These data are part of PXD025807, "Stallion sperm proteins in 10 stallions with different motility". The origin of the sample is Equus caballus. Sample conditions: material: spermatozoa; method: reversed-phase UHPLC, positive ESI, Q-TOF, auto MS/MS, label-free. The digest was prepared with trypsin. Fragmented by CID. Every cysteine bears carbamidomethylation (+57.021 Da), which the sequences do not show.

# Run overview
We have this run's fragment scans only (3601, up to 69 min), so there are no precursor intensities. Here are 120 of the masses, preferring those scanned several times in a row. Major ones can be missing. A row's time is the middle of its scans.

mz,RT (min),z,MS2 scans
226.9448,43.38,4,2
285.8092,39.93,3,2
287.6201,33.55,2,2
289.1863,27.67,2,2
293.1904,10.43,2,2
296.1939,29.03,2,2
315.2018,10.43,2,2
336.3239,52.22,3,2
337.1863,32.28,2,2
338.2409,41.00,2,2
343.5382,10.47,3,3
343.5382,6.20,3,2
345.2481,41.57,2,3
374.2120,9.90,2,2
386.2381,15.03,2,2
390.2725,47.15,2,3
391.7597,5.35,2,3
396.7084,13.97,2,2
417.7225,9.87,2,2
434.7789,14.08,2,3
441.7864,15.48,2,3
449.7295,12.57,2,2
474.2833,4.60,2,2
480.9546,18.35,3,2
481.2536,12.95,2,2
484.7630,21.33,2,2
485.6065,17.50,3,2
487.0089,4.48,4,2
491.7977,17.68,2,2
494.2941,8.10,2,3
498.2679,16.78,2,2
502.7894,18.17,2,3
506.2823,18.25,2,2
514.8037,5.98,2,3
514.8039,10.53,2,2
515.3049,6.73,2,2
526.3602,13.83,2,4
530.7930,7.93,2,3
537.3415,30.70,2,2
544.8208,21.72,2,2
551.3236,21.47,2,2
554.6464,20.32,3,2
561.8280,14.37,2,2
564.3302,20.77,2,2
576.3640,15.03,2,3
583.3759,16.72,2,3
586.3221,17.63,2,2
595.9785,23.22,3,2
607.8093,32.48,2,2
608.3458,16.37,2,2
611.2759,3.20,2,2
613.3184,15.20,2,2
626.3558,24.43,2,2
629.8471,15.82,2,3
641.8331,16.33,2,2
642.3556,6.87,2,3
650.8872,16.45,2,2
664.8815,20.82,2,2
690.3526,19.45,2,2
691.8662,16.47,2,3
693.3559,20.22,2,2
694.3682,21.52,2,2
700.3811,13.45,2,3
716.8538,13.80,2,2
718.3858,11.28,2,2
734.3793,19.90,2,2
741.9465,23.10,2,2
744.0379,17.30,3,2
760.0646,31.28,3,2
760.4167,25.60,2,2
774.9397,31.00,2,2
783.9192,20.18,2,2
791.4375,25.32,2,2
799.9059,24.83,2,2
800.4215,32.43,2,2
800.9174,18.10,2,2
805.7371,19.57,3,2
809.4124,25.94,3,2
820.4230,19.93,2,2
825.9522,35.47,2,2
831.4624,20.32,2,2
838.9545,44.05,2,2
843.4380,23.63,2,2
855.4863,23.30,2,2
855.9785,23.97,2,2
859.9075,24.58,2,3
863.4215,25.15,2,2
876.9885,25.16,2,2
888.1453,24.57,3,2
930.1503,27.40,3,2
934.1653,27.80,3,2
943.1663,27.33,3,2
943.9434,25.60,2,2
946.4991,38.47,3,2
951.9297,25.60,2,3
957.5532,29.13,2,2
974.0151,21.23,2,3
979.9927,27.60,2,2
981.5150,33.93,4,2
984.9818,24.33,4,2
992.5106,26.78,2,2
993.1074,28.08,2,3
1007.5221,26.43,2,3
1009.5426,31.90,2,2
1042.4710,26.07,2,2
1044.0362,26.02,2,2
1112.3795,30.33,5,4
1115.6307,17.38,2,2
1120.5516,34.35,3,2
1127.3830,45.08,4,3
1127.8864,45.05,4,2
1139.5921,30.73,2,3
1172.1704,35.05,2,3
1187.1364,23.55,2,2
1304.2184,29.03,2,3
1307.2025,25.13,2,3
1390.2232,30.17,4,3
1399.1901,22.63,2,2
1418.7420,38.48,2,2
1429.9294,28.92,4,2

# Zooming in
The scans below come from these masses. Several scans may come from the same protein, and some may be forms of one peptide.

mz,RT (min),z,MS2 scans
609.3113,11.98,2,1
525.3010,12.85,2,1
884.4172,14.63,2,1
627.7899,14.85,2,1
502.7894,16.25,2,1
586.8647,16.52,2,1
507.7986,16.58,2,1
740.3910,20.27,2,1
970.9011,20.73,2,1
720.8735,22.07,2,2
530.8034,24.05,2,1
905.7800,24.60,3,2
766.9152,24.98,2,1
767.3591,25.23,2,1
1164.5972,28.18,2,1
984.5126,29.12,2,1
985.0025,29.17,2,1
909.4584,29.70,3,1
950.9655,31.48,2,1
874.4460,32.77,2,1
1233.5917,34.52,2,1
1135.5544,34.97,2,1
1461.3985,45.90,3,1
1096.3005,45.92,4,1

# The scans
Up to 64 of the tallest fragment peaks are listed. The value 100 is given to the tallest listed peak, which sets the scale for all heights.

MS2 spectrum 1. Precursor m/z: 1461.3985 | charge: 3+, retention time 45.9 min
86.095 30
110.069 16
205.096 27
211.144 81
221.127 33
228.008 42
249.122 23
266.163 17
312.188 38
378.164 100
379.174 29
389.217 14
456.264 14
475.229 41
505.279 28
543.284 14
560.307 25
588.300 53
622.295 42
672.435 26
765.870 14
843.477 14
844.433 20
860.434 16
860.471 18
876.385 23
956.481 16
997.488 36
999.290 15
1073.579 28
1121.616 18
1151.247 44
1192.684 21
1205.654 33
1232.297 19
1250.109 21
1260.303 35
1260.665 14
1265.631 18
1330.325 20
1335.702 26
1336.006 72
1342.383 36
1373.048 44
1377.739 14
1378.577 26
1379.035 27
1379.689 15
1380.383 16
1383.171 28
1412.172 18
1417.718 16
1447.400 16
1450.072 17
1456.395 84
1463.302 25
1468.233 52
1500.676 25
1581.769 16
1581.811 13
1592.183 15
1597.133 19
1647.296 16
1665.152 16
Hits:
1. TFEPLPFLQFINLGCNLLTELSFGTFQAWHGMQFLHK: very likely
Protein: LRRC37A/B like protein 1 C-terminal domain-containing protein (LOC100063851, A0A9L0T5T2)
Assigned peaks: 860.434 (y7), 997.488 (y8 +H), 1383.171 (y23^2+), 1468.233 (y25^2+ +LG), 1581.769 (y27^2+ +IN), 249.122 (b2 +TF), 378.164 (b3 +E), 588.300 (b5 +PL), 1073.579 (b9), 221.127 (a2), 560.307 (a5), 389.217 (FLQ internal), 86.095 (imm L/I), 110.069 (imm H)

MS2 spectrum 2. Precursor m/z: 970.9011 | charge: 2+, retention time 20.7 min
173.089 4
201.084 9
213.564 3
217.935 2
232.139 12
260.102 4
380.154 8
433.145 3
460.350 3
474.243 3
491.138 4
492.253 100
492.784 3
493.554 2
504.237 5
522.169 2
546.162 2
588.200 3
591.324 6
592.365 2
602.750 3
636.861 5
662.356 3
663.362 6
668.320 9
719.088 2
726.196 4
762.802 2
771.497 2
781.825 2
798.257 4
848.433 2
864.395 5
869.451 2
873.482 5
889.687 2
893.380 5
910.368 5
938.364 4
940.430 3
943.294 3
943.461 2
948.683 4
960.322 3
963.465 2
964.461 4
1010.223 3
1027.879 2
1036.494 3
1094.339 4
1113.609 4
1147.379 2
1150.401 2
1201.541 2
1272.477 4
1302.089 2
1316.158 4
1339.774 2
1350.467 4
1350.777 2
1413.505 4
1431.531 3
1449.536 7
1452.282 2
Hits:
1. AEDDDGPDYDWAVPYGR: near certain
Protein: L-amino-acid oxidase (IL4I1, A0A5F5PJ15)
Assigned peaks: 232.139 (y2 +GR), 492.253 (y4 +PY), 591.324 (y5 +V), 662.356 (y6 +A), 848.433 (y7 +W), 963.465 (y8 +D), 201.084 (b2 +AE), 546.162 (b5 +DDD), 1350.467 (b12), 1449.536 (b13 +V), 474.243 (y4-H2O), 960.322 (b9-H2O), 1431.531 (b13-H2O), 173.089 (a2)

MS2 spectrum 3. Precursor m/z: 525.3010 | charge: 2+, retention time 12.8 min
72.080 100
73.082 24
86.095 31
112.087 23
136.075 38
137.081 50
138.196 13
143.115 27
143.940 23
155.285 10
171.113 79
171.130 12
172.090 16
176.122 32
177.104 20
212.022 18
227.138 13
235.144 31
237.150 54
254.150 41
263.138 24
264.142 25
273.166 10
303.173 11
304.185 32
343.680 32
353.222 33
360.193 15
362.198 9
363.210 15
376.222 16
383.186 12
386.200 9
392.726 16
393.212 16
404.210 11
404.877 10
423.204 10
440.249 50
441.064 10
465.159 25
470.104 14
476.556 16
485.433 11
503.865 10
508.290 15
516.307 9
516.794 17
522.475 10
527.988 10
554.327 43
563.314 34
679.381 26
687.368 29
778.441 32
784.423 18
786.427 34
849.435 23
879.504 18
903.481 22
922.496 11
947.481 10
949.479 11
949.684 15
Hits:
1. GLTVFKQEK: near certain
Protein: Vesicle-associated membrane protein-associated protein A (VAPA, A0A3Q2H6V0)
Assigned peaks: 404.210 (y3 +QEK), 679.381 (y5 +FK), 778.441 (y6 +V), 879.504 (y7 +T), 440.249 (y7^2+), 171.113 (b2 +GL), 903.481 (b8), 386.200 (y3-H2O), 254.150 (b3-H2O), 353.222 (b4-H2O), 516.307 (precursor-H2O^2+), 516.794 (precursor-NH3^2+), 72.080 (imm V), 86.095 (imm L/I)

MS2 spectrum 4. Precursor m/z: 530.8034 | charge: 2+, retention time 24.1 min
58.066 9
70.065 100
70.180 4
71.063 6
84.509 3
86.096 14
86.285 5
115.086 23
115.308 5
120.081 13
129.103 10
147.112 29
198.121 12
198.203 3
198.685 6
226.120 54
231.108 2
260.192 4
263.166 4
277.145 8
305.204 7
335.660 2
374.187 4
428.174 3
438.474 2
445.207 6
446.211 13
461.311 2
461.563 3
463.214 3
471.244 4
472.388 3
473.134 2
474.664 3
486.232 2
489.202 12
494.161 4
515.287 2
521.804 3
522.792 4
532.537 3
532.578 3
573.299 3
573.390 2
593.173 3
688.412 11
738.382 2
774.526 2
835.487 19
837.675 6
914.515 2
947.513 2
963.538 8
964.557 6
Hits:
1. PQFVTEVIK: near certain
Protein: Carbamoyl-phosphate synthase [ammonia], mitochondrial (CPS1, A0A5F5PLR6)
Assigned peaks: 147.112 (y1 +K), 260.192 (y2 +I), 688.412 (y6), 835.487 (y7 +F), 963.538 (y8 +Q), 226.120 (b2 +PQ), 573.299 (b5 +FVT), 914.515 (b8 +EVI), 198.121 (a2), 521.804 (precursor-H2O^2+), 70.065 (imm P), 86.096 (imm L/I), 120.081 (imm F)

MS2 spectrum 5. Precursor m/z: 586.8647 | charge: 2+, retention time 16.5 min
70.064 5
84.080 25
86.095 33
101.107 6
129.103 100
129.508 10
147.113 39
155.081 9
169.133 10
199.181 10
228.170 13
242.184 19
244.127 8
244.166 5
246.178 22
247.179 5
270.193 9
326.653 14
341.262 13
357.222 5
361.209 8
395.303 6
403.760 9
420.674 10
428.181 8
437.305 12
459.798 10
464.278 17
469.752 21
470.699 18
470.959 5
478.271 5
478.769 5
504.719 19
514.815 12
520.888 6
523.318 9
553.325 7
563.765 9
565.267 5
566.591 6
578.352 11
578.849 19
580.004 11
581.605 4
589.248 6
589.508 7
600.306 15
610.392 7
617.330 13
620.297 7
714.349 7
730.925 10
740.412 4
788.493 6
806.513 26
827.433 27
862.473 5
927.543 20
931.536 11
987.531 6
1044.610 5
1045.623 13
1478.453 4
Hits:
1. KLTLDKLDVK: near certain
Protein: Phosphoglycerate kinase 2 (PGK2, Q8MIF7)
Assigned peaks: 147.113 (y1 +K), 246.178 (y2 +V), 361.209 (y3 +D), 931.536 (y8), 1044.610 (y9 +L), 242.184 (b2 +KL), 927.543 (b8), 464.278 (b8^2+), 228.170 (y2-H2O), 553.325 (b5-H2O), 101.107 (a1), 578.352 (precursor-NH3^2+), 84.080 (imm K-NH3), 86.095 (imm L/I)

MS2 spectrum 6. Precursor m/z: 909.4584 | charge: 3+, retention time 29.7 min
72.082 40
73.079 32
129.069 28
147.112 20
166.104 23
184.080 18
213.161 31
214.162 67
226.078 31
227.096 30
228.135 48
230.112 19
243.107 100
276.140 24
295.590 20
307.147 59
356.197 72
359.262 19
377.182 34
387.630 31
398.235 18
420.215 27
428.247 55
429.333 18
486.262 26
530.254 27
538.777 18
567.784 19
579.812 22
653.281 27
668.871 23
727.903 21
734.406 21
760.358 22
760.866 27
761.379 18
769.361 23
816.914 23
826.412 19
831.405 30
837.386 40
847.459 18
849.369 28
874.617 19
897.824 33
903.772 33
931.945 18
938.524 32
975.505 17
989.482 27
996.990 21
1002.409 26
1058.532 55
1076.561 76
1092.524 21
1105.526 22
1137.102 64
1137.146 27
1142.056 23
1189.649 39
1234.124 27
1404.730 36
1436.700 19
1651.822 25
Hits:
1. NQIASPSKDYAFNTLTQLEMDLVK: near certain
Protein: Family with sequence similarity 209 member B (LOC100054838, F6TI23)
Assigned peaks: 147.112 (y1 +K), 359.262 (y3 +LV), 847.459 (y7), 975.505 (y8 +Q), 1076.561 (y9 +T), 538.777 (y9^2+), 1189.649 (y10 +L), 1404.730 (y12 +NT), 1058.532 (y18^2+), 243.107 (b2 +NQ), 356.197 (b3 +I), 1436.700 (b13), 769.361 (b14^2+ +T), 996.990 (b18^2+), 1142.056 (y20-NH3^2+), 1234.124 (y22-NH3^2+), 226.078 (b2-NH3), 760.358 (b14-H2O^2+), 760.866 (b14-NH3^2+), 816.914 (b15-H2O^2+), 931.945 (b17-NH3^2+), 903.772 (precursor-NH3^3+), 72.082 (imm V)

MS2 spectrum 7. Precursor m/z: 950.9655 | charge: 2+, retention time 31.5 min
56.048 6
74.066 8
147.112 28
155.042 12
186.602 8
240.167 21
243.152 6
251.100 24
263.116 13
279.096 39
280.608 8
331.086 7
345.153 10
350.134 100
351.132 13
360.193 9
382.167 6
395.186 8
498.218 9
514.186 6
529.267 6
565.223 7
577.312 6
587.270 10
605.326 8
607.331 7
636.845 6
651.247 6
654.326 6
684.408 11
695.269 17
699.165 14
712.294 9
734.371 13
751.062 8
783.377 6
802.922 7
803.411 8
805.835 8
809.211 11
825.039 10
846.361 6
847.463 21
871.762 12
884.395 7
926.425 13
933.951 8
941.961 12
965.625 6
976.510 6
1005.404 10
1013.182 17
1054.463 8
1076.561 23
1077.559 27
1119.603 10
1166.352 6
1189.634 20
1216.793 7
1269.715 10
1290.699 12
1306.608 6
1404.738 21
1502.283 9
Compared with scan 6, the neutral mass is about 825.44 Da lighter. The peaks in common include that scan's y1, y7, y9, y10 and y12.
Hits:
1. DYAFNTLTQLEMDLVK: near certain
Protein: Family with sequence similarity 209 member B (LOC100054838, F6TI23)
Assigned peaks: 147.112 (y1 +K), 605.326 (y5), 734.371 (y6 +E), 847.463 (y7 +L), 1076.561 (y9 +TQ), 1189.634 (y10 +L), 1290.699 (y11 +T), 1404.738 (y12 +N), 279.096 (b2 +DY), 350.134 (b3 +A), 712.294 (b6 +FNT), 926.425 (b8 +LT), 1054.463 (b9 +Q), 636.845 (y11-H2O^2+), 802.922 (y14-H2O^2+), 803.411 (y14-NH3^2+), 695.269 (b6-NH3), 251.100 (a2), 941.961 (precursor-H2O^2+), 1077.559 (y9 isotope)

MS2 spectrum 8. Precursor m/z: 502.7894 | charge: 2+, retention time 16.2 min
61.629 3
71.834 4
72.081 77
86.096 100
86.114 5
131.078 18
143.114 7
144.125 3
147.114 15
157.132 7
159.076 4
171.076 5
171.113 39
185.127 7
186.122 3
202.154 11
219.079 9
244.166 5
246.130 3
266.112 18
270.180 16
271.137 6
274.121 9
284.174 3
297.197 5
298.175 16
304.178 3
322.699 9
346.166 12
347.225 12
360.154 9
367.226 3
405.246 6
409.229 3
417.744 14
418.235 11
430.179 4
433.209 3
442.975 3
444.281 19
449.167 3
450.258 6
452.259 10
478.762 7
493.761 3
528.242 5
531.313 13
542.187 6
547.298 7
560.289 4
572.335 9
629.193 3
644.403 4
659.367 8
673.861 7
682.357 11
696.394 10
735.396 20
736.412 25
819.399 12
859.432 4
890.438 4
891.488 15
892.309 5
Hits:
1. LGVYQPSIK: near certain
Protein: Peptidase S1 domain-containing protein (LOC100051500, F7DGL8)
Assigned peaks: 147.114 (y1 +K), 347.225 (y3 +SI), 444.281 (y4 +P), 572.335 (y5 +Q), 735.396 (y6 +Y), 417.744 (y7^2+ +V), 891.488 (y8 +G), 171.113 (b2 +LG), 270.180 (b3 +V), 409.229 (y7-NH3^2+), 143.114 (a2), 298.175 (PSI internal), 72.081 (imm V), 86.096 (imm L/I)

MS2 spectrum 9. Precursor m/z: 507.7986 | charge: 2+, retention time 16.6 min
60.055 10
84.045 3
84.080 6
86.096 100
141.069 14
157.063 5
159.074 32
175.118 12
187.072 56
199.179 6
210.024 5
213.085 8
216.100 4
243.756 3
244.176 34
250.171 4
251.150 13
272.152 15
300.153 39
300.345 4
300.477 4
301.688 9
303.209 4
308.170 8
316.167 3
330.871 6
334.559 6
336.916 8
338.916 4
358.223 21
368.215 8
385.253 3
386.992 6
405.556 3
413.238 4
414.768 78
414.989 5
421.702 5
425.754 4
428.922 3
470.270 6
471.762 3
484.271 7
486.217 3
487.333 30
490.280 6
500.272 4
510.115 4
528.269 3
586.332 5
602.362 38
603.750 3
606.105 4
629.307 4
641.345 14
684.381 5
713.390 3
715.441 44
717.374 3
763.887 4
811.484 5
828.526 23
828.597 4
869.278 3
Hits:
1. GELLDAIKR: near certain
Protein: a variant or close relative of Superoxide dismutase [Mn], mitochondrial (SOD2, Q9XS41)
Assigned peaks: 175.118 (y1 +R), 303.209 (y2 +K), 487.333 (y4 +AI), 602.362 (y5 +D), 301.688 (y5^2+), 715.441 (y6 +L), 358.223 (y6^2+), 828.526 (y7 +L), 414.768 (y7^2+), 187.072 (b2 +GE), 300.153 (b3 +L), 413.238 (b4 +L), 528.269 (b5 +D), 159.074 (a2), 500.272 (a5), 84.045 (imm E-H2O), 84.080 (imm K-NH3), 86.096 (imm L/I)

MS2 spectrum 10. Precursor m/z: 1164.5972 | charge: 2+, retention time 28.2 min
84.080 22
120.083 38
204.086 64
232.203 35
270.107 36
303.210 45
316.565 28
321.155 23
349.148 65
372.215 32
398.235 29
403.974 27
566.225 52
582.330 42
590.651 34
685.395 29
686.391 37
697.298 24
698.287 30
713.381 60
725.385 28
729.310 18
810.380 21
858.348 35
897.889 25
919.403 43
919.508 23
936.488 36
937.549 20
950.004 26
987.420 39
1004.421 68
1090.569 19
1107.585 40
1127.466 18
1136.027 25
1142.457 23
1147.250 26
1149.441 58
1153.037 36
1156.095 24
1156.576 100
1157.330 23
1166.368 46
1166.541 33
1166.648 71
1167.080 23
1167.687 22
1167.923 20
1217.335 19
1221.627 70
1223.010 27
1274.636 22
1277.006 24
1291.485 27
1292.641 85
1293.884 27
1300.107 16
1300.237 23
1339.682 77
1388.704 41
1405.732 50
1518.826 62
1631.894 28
Hits:
1. NSFFSNIILAGGSTSFPGLDKR: very likely
Protein: Actin related protein T3 (ACTRT3, A0A3Q2HJJ5)
Assigned peaks: 303.210 (y2 +KR), 685.395 (y6), 919.508 (y8 +SF), 1292.641 (y13), 1405.732 (y14 +L), 1518.826 (y15 +I), 1631.894 (y16 +I), 349.148 (b3 +NSF), 697.298 (b6 +FSN), 810.380 (b7 +I), 1107.585 (b10 +ILA), 1221.627 (b12 +GG), 1274.636 (y13-H2O), 1388.704 (y14-NH3), 566.225 (b5-NH3), 1090.569 (b10-NH3), 321.155 (a3), 1156.095 (precursor-NH3^2+), 84.080 (imm K-NH3), 120.083 (imm F)

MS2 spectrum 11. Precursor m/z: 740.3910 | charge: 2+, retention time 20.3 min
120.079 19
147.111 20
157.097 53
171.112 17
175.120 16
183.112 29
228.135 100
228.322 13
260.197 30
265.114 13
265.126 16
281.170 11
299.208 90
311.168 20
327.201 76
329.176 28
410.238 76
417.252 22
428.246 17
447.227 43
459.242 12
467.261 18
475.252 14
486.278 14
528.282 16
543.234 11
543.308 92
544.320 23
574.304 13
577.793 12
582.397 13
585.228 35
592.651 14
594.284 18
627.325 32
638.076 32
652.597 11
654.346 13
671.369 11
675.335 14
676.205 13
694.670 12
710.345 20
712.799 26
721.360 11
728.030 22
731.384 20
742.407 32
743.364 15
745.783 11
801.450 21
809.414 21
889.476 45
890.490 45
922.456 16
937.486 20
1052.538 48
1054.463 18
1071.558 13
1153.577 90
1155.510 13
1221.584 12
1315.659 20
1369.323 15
Hits:
1. VGAVTYFAQPDALK: near certain
Protein: long-chain-fatty-acid--CoA ligase (ACSBG2, A0A3Q2H0M2)
Assigned peaks: 147.111 (y1 +K), 260.197 (y2 +L), 543.308 (y5 +PDA), 671.369 (y6 +Q), 742.407 (y7 +A), 889.476 (y8 +F), 1052.538 (y9 +Y), 1153.577 (y10 +T), 157.097 (b2 +VG), 228.135 (b3 +A), 327.201 (b4 +V), 428.246 (b5 +T), 809.414 (b8 +YFA), 937.486 (b9 +Q), 654.346 (y6-NH3), 410.238 (b5-H2O), 1315.659 (b13-H2O), 299.208 (a4), 731.384 (precursor-H2O^2+), 171.112 (AV internal), 120.079 (imm F)

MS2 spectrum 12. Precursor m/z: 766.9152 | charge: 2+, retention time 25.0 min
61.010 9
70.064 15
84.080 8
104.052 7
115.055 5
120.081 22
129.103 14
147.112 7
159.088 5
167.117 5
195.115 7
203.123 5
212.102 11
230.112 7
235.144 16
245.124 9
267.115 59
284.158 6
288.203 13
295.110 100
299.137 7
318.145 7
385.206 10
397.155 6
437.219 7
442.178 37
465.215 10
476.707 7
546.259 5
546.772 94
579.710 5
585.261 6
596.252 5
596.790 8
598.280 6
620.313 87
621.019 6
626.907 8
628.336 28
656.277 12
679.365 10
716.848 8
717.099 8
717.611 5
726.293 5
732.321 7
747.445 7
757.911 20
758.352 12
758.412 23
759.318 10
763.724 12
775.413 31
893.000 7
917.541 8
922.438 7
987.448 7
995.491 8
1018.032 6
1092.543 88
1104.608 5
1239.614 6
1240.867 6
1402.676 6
Hits:
1. QTSLDAGILVTWTK: very likely
Protein: hexokinase (HK1, A0A3Q2H007)
Assigned peaks: 147.112 (y1 +K), 747.445 (y6), 917.541 (y8 +GI), 230.112 (b2 +QT), 129.103 (y1-H2O), 212.102 (b2-H2O), 299.137 (b3-H2O), 598.280 (b6-H2O), 656.277 (b7-NH3), 757.911 (precursor-H2O^2+), 758.412 (precursor-NH3^2+), 84.080 (imm K-NH3)
Looks chimeric with: MYFPGYFPNELR (2+), giving 288.203 (y2), 295.110 (b2), 442.178 (b3), 596.252 (b5), 759.318 (b6), 775.413 (y6), 995.491 (y8), 1092.543 (y9), 1239.614 (y10), 1402.676 (y11)

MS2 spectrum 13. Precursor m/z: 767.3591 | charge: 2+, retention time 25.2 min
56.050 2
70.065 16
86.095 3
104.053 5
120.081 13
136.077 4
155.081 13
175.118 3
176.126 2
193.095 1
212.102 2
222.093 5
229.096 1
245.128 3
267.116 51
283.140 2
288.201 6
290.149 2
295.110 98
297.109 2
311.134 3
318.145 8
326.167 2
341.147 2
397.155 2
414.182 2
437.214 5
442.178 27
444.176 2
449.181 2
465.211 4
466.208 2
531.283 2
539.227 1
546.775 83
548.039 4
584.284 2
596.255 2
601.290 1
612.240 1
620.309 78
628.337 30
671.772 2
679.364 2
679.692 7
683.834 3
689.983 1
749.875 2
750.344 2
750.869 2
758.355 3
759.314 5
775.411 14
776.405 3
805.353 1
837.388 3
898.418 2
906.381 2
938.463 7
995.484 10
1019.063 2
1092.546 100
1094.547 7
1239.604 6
Hits:
1. MYFPGYFPNELR: near certain
Protein: IZUMO family member 4 (IZUMO4, F6XSJ6)
Assigned peaks: 175.118 (y1 +R), 288.201 (y2 +L), 531.283 (y4 +NE), 628.337 (y5 +P), 775.411 (y6 +F), 938.463 (y7 +Y), 995.484 (y8 +G), 1092.546 (y9 +P), 546.775 (y9^2+), 1239.604 (y10 +F), 620.309 (y10^2+), 295.110 (b2 +MY), 442.178 (b3 +F), 539.227 (b4 +P), 596.255 (b5 +G), 759.314 (b6 +Y), 906.381 (b7 +F), 267.116 (a2), 414.182 (a3), 758.355 (precursor-H2O^2+), 155.081 (PG internal), 212.102 (PN internal), 245.128 (FP internal), 318.145 (PGY internal), 341.147 (PNE internal), 465.211 (YFPG internal), 70.065 (imm P), 86.095 (imm L/I), 104.053 (imm M), 120.081 (imm F), 136.077 (imm Y)

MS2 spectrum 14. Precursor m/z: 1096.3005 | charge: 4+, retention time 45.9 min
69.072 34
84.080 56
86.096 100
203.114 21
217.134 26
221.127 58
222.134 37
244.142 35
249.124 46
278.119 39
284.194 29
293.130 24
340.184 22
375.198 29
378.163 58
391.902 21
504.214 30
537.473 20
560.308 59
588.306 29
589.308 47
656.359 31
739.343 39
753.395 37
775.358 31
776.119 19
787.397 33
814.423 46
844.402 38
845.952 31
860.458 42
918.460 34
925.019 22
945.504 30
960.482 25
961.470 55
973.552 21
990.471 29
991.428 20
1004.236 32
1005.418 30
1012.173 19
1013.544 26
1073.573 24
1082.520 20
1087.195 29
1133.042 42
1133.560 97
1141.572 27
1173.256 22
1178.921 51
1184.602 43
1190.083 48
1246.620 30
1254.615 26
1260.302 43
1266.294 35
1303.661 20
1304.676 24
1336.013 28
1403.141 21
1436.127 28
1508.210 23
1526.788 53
Same neutral mass as scan 1, at another charge and at about the same time. Recurring here: scan 1's b2, b3, b5 and b9.
Hits:
1. TFEPLPFLQFINLGCNLLTELSFGTFQAWHGMQFLHK: very likely
Protein: LRRC37A/B like protein 1 C-terminal domain-containing protein (LOC100063851, A0A9L0T5T2)
Assigned peaks: 860.458 (y7), 1254.615 (y10 +AWH), 844.402 (y14^2+), 961.470 (y16^2+ +SF), 1082.520 (y18^2+ +EL), 1133.042 (y19^2+ +T), 249.124 (b2 +TF), 378.163 (b3 +E), 588.306 (b5 +PL), 945.504 (b8 +PFL), 1073.573 (b9 +Q), 1403.141 (y24-NH3^2+), 814.423 (b7-H2O), 221.127 (a2), 560.308 (a5), 340.184 (EPL internal), 375.198 (FIN internal), 84.080 (imm K-NH3), 86.096 (imm L/I)

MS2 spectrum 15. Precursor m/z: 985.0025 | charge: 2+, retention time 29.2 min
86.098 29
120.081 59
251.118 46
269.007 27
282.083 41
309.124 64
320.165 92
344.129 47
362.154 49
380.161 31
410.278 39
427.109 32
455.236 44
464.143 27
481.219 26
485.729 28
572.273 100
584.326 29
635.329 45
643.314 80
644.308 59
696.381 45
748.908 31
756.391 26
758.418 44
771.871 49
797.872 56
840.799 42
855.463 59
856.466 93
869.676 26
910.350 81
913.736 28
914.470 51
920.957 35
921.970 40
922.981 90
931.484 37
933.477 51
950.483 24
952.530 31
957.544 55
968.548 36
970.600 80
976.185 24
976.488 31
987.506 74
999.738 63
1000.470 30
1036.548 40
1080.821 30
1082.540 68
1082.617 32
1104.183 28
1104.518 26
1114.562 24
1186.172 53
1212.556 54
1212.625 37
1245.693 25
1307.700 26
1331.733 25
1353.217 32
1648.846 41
Hits: unknown

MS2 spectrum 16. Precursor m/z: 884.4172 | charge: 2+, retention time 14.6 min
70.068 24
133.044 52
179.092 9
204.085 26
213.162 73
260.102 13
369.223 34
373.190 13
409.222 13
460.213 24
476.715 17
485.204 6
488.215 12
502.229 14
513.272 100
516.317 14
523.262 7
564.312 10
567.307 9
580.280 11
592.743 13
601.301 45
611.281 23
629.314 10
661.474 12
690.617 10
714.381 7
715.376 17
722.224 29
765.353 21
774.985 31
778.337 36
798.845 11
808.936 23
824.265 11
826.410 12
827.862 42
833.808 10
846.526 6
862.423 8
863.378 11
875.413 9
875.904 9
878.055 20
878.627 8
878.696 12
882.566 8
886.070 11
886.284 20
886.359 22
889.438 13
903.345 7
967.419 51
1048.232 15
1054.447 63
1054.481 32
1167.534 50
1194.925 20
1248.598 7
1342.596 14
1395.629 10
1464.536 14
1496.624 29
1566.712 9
Hits:
1. IVCEVLSSDHDSGPPR: near certain
Protein: Rhophilin associated tail protein 1 (ROPN1, F6VE27)
Assigned peaks: 369.223 (y3 +PPR), 513.272 (y5 +SG), 765.353 (y7 +HD), 967.419 (y9 +SD), 1054.447 (y10 +S), 1167.534 (y11 +L), 1395.629 (y13 +EV), 778.337 (y14^2+ +C), 827.862 (y15^2+ +V), 213.162 (b2 +IV), 373.190 (b3 +C), 502.229 (b4 +E), 601.301 (b5 +V), 714.381 (b6 +L), 1342.596 (b12), 409.222 (y4-NH3), 611.281 (y6-NH3), 863.378 (y8-NH3), 1248.598 (y12-H2O), 875.413 (precursor-H2O^2+), 875.904 (precursor-NH3^2+), 488.215 (VCEV internal), 70.068 (imm P), 133.044 (imm C(cam))

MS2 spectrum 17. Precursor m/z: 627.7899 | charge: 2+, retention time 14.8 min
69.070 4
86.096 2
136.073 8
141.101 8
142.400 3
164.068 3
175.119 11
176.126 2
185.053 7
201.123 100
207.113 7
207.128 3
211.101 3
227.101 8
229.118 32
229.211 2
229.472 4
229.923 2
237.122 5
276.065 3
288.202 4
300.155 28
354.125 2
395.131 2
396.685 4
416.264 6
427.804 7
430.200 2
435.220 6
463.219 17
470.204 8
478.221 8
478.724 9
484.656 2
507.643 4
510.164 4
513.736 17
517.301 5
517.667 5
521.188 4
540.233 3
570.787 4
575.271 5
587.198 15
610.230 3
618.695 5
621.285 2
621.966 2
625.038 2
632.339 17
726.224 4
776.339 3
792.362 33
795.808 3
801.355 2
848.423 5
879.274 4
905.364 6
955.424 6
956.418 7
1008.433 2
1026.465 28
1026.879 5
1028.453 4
Hits:
1. DIAYCDTQLR: near certain
Protein: 5'-nucleotidase, cytosolic IB (NT5C1B, F7AJ59)
Assigned peaks: 175.119 (y1 +R), 288.202 (y2 +L), 416.264 (y3 +Q), 517.301 (y4 +T), 632.339 (y5 +D), 792.362 (y6 +C), 396.685 (y6^2+), 955.424 (y7 +Y), 478.221 (y7^2+), 1026.465 (y8 +A), 513.736 (y8^2+), 229.118 (b2 +DI), 300.155 (b3 +A), 463.219 (b4 +Y), 201.123 (a2), 435.220 (a4), 276.065 (CD internal), 510.164 (AYCD internal), 86.096 (imm L/I), 136.073 (imm Y), 478.724 (y7^2+ isotope)

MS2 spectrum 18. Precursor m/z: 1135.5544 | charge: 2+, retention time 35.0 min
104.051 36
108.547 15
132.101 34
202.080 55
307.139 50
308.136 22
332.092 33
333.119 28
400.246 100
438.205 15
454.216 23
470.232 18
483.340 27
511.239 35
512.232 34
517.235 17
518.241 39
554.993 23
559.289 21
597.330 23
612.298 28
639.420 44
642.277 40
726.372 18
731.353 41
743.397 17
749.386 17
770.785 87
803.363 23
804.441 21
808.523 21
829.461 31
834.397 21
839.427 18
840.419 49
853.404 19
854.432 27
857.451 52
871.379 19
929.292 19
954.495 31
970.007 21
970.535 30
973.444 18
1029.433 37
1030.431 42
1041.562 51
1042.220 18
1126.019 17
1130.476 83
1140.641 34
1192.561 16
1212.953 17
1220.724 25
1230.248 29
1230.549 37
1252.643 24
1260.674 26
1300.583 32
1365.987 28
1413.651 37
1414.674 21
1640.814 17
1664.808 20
Hits:
1. NSMLIANLLAVTGGCLMGFCK: near certain
Protein: Solute carrier family 2, facilitated glucose transporter member 3 (SLC2A3, A0A9L0RYT5)
Assigned peaks: 307.139 (y2 +CK), 454.216 (y3 +F), 511.239 (y4 +G), 642.277 (y5 +M), 1029.433 (y9), 1130.476 (y10 +T), 1300.583 (y12 +AV), 1413.651 (y13 +L), 1640.814 (y15 +NL), 202.080 (b2 +NS), 333.119 (b3 +M), 559.289 (b5 +LI), 857.451 (b8 +ANL), 970.535 (b9 +L), 1041.562 (b10 +A), 1140.641 (b11 +V), 726.372 (b7-H2O), 840.419 (b8-NH3), 829.461 (a8), 104.051 (imm M), 1030.431 (y9 isotope)

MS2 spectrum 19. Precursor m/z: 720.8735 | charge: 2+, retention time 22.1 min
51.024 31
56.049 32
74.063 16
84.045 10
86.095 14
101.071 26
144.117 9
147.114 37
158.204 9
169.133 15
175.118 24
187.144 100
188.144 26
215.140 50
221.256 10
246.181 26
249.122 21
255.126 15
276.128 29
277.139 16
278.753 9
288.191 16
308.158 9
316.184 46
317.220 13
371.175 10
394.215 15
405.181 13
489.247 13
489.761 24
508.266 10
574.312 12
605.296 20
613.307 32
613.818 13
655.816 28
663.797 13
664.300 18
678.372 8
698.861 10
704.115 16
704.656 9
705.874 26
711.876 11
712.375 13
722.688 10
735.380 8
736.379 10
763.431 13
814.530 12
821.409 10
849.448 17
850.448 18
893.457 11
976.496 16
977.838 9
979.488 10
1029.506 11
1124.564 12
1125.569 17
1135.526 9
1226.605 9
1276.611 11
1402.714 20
Hits:
1. TITFQ[Deamidated]QFQEAVK: very likely
Protein: Tubulin polymerization promoting protein family member 2 (TPPP2, A0A9L0TT02)
Assigned peaks: 147.114 (y1 +K), 246.181 (y2 +V), 317.220 (y3 +A), 574.312 (y5 +QE), 849.448 (y7 +QF), 1125.569 (y9 +FQ[Deamidated]), 1226.605 (y10 +T), 613.818 (y10^2+), 215.140 (b2 +TI), 316.184 (b3 +T), 605.296 (y10-NH3^2+), 1276.611 (b11-H2O), 187.144 (a2), 288.191 (a3), 711.876 (precursor-H2O^2+), 84.045 (imm E-H2O), 86.095 (imm L/I), 101.071 (imm Q), 712.375 (precursor-H2O^2+ isotope), 850.448 (y7 isotope)

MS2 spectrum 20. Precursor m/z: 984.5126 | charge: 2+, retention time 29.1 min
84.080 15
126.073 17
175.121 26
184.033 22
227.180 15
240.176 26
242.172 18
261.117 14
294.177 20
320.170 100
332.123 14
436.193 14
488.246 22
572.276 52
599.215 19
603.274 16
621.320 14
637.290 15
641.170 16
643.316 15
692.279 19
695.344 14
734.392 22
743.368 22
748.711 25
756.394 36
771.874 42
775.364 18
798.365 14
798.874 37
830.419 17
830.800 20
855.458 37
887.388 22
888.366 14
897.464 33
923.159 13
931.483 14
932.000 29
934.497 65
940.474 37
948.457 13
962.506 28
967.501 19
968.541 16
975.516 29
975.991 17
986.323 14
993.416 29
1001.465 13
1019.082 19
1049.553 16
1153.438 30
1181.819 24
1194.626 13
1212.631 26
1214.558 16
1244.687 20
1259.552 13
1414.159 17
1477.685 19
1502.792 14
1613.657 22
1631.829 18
Hits:
1. FMTSGLSYILVIAPGNER: near certain
Protein: Thioredoxin domain-containing protein 3 (NME8, F7A1E6)
Assigned peaks: 175.121 (y1 +R), 572.276 (y5), 643.316 (y6 +A), 756.394 (y7 +I), 855.458 (y8 +V), 968.541 (y9 +L), 1244.687 (y11 +YI), 637.290 (b6), 887.388 (b8 +SY), 1212.631 (b11 +ILV), 1194.626 (b11-H2O), 975.516 (precursor-H2O^2+), 975.991 (precursor-NH3^2+)

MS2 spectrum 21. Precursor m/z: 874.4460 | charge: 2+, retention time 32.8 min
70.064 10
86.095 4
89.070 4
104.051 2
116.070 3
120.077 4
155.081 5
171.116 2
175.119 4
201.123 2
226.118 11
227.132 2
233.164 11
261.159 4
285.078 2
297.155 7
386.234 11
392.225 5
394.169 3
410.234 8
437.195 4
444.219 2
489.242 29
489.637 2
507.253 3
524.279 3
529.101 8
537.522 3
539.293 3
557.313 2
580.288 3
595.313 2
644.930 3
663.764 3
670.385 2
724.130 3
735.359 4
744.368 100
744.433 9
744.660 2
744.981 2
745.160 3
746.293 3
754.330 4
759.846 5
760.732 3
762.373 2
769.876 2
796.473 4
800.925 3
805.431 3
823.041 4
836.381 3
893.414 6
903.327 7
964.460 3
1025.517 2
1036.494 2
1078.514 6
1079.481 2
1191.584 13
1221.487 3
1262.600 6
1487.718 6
Hits:
1. FIPGAALNAMVEMLDR: near certain
Protein: Isoleucine--tRNA ligase, mitochondrial (IARS2, A0A3Q2I7V9)
Assigned peaks: 175.119 (y1 +R), 762.373 (y6), 893.414 (y7 +M), 964.460 (y8 +A), 1078.514 (y9 +N), 1191.584 (y10 +L), 1262.600 (y11 +A), 1487.718 (y14 +PGA), 744.368 (y14^2+), 800.925 (y15^2+ +I), 261.159 (b2 +FI), 557.313 (b6), 670.385 (b7 +L), 735.359 (y14-H2O^2+), 539.293 (b6-H2O), 233.164 (a2), 155.081 (PG internal), 226.118 (PGA internal), 297.155 (PGAA internal), 524.279 (PGAALN internal), 70.064 (imm P), 86.095 (imm L/I), 104.051 (imm M)

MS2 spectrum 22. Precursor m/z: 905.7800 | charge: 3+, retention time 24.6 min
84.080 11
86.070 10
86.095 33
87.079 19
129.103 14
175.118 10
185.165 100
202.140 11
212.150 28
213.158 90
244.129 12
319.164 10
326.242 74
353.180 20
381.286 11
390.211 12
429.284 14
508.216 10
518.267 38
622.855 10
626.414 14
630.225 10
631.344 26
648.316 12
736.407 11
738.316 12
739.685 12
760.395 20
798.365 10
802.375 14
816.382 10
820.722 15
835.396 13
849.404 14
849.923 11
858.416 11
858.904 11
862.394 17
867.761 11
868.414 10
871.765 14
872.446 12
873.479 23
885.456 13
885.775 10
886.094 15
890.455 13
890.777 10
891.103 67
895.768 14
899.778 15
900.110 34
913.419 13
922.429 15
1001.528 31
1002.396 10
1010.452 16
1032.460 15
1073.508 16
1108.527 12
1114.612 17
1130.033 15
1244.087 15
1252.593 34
Hits: no peptide assigned

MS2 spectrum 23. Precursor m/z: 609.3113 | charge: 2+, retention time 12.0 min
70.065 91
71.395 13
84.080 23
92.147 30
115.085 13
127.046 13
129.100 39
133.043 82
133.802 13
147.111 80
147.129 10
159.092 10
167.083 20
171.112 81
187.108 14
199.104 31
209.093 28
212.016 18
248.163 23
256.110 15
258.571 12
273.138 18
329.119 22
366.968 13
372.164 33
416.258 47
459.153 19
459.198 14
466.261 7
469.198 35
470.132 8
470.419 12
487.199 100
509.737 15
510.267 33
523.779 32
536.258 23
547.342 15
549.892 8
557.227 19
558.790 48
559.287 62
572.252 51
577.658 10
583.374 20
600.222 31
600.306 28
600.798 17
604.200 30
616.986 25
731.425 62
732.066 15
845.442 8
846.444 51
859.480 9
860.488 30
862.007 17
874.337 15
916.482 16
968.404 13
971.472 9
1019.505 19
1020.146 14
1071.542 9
Hits:
1. TPCGAPSVTVTK: near certain
Protein: Outer dense fiber protein 2 (ODF2, A0A3Q2H439)
Assigned peaks: 147.111 (y1 +K), 248.163 (y2 +T), 547.342 (y5 +VTV), 731.425 (y7 +PS), 859.480 (y9 +GA), 1019.505 (y10 +C), 510.267 (y10^2+), 558.790 (y11^2+ +P), 199.104 (b2 +TP), 487.199 (b5 +CGA), 129.100 (y1-H2O), 171.112 (a2), 459.198 (a5), 600.306 (precursor-H2O^2+), 600.798 (precursor-NH3^2+), 70.065 (imm P), 84.080 (imm K-NH3), 133.043 (imm C(cam)), 559.287 (y11^2+ isotope)

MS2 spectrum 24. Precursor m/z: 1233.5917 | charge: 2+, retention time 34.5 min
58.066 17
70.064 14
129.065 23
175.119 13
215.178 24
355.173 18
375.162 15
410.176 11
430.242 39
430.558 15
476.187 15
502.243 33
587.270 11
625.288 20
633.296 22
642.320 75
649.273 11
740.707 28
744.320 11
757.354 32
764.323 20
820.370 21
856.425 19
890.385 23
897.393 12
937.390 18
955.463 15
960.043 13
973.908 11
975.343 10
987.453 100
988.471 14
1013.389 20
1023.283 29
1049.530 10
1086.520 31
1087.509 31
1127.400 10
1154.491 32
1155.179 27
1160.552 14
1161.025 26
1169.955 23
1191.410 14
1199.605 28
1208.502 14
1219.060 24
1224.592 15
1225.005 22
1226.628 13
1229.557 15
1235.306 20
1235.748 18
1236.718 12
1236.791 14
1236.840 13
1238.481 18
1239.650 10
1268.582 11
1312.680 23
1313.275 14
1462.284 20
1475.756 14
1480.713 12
Hits:
1. FPWAMEGATYILVMVDPDAPSR: near certain
Protein: Phosphatidylethanolamine binding protein 4 (PEBP4, A0A9L0T910)
Assigned peaks: 175.119 (y1 +R), 430.242 (y4 +APS), 642.320 (y6 +PD), 757.354 (y7 +D), 856.425 (y8 +V), 987.453 (y9 +M), 1086.520 (y10 +V), 1199.605 (y11 +L), 1312.680 (y12 +I), 1475.756 (y13 +Y), 502.243 (b4), 633.296 (b5 +M), 890.385 (b8 +EGA), 1154.491 (b10 +TY), 625.288 (y6-NH3), 744.320 (b6-H2O), 1224.592 (precursor-H2O^2+), 129.065 (GA internal), 70.064 (imm P)

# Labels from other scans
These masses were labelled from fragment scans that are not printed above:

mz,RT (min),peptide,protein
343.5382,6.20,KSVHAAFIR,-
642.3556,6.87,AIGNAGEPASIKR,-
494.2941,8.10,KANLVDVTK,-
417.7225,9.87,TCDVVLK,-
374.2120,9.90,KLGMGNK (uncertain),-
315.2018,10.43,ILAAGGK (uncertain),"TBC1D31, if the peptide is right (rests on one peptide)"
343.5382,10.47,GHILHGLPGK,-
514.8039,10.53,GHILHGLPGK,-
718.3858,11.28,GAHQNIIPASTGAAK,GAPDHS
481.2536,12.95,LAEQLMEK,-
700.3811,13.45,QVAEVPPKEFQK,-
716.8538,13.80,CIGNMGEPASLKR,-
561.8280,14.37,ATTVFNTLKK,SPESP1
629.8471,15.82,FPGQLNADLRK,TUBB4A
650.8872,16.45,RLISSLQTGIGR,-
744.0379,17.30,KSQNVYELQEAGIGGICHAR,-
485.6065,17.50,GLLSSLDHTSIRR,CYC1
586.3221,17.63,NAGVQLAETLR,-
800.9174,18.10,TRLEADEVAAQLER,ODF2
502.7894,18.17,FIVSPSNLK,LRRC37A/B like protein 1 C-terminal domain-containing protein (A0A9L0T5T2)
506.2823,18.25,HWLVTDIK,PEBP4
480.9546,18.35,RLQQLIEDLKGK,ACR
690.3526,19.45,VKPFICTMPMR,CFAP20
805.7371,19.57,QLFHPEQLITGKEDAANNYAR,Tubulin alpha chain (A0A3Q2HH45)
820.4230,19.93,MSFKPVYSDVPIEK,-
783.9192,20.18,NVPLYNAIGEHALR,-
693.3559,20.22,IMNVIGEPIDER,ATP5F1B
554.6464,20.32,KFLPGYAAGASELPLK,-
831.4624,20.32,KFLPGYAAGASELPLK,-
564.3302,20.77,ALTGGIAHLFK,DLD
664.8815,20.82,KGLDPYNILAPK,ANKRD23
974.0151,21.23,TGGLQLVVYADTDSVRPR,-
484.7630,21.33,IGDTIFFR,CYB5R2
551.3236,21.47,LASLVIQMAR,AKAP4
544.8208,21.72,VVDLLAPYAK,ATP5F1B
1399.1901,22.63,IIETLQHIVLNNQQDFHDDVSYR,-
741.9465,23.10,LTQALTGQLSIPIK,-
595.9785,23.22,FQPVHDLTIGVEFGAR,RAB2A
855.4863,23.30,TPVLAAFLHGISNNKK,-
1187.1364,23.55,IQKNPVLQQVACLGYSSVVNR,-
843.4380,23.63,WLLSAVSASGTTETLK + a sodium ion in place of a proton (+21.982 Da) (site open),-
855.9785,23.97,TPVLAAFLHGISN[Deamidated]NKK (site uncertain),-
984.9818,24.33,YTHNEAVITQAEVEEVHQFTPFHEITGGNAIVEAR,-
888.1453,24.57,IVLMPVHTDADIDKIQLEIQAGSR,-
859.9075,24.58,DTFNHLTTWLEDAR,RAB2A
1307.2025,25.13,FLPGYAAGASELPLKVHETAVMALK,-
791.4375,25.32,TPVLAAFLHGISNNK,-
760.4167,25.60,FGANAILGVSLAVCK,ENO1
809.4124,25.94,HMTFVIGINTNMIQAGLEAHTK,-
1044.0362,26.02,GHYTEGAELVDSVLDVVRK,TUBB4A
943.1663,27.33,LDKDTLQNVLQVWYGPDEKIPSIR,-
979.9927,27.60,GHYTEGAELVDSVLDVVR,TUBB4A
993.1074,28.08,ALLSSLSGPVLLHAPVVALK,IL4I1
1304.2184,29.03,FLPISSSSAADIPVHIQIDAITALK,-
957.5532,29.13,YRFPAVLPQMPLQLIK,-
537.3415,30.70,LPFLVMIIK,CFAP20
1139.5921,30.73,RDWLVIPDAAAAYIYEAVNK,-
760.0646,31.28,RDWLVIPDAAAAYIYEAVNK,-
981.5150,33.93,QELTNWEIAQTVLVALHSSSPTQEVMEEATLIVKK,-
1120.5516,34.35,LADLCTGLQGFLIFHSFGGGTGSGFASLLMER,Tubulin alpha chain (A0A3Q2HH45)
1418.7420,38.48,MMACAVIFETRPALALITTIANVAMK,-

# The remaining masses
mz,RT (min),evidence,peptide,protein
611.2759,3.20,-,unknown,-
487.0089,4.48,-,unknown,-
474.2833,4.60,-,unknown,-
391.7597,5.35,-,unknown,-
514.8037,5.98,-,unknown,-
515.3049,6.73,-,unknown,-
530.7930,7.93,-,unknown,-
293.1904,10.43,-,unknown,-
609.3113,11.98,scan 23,TPCGAPSVTVTK,ODF2
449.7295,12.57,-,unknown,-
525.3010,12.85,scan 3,GLTVFKQEK,VAPA
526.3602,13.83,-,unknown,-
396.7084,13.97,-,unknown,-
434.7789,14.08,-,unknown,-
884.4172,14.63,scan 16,IVCEVLSSDHDSGPPR,ROPN1
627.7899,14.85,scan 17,DIAYCDTQLR,NT5C1B
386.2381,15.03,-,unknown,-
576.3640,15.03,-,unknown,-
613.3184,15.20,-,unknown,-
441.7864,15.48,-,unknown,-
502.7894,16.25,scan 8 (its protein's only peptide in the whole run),LGVYQPSIK,Peptidase S1 domain-containing protein (F7DGL8) (rests on one peptide)
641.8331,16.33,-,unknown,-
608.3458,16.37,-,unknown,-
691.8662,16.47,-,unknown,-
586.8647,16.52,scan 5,KLTLDKLDVK,PGK2
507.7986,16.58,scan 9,GELLDAIKR,a variant or close relative of SOD2
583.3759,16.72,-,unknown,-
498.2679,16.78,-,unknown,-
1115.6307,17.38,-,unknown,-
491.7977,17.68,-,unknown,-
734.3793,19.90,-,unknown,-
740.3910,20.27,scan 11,VGAVTYFAQPDALK,ACSBG2
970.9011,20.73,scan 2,AEDDDGPDYDWAVPYGR,IL4I1
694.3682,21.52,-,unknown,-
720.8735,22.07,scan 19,TITFQ[Deamidated]QFQEAVK,TPPP2
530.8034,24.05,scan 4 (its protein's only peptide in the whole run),PQFVTEVIK,CPS1 (rests on one peptide)
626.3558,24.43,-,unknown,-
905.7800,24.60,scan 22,unknown,-
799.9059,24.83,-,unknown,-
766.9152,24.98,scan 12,QTSLDAGILVTWTK,HK1
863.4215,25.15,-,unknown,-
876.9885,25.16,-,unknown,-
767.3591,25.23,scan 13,MYFPGYFPNELR,IZUMO4
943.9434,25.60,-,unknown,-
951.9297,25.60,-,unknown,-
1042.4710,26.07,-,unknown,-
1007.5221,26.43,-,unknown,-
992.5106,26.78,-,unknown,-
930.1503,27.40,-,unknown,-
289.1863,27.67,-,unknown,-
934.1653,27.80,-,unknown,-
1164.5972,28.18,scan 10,NSFFSNIILAGGSTSFPGLDKR,ACTRT3
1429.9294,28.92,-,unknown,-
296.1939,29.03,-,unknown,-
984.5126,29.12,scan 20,FMTSGLSYILVIAPGNER,NME8
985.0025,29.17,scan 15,unknown,-
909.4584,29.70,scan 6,NQIASPSKDYAFNTLTQLEMDLVK,Family with sequence similarity 209 member B (F6TI23)
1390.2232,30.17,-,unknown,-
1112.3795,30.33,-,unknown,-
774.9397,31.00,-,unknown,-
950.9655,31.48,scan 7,DYAFNTLTQLEMDLVK,Family with sequence similarity 209 member B (F6TI23)
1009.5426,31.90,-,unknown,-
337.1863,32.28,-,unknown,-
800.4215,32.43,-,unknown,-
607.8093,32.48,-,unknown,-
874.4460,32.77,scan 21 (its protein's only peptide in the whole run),FIPGAALNAMVEMLDR,IARS2 (rests on one peptide)
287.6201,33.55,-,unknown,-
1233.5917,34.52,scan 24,FPWAMEGATYILVMVDPDAPSR,PEBP4
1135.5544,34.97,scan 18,NSMLIANLLAVTGGCLMGFCK,SLC2A3
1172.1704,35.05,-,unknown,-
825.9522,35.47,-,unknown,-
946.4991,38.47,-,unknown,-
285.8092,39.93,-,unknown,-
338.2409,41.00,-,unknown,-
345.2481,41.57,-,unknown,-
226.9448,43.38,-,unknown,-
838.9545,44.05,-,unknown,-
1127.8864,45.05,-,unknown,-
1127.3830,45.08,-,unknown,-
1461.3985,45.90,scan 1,TFEPLPFLQFINLGCNLLTELSFGTFQAWHGMQFLHK,LRRC37A/B like protein 1 C-terminal domain-containing protein (A0A9L0T5T2)
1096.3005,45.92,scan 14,TFEPLPFLQFINLGCNLLTELSFGTFQAWHGMQFLHK,LRRC37A/B like protein 1 C-terminal domain-containing protein (A0A9L0T5T2)
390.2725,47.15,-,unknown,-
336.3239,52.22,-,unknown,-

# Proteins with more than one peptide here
- Scans 6 and 7: 2 peptides of Family with sequence similarity 209 member B (LOC100054838, F6TI23). These scans cover residues 102-125 of its 170 residues.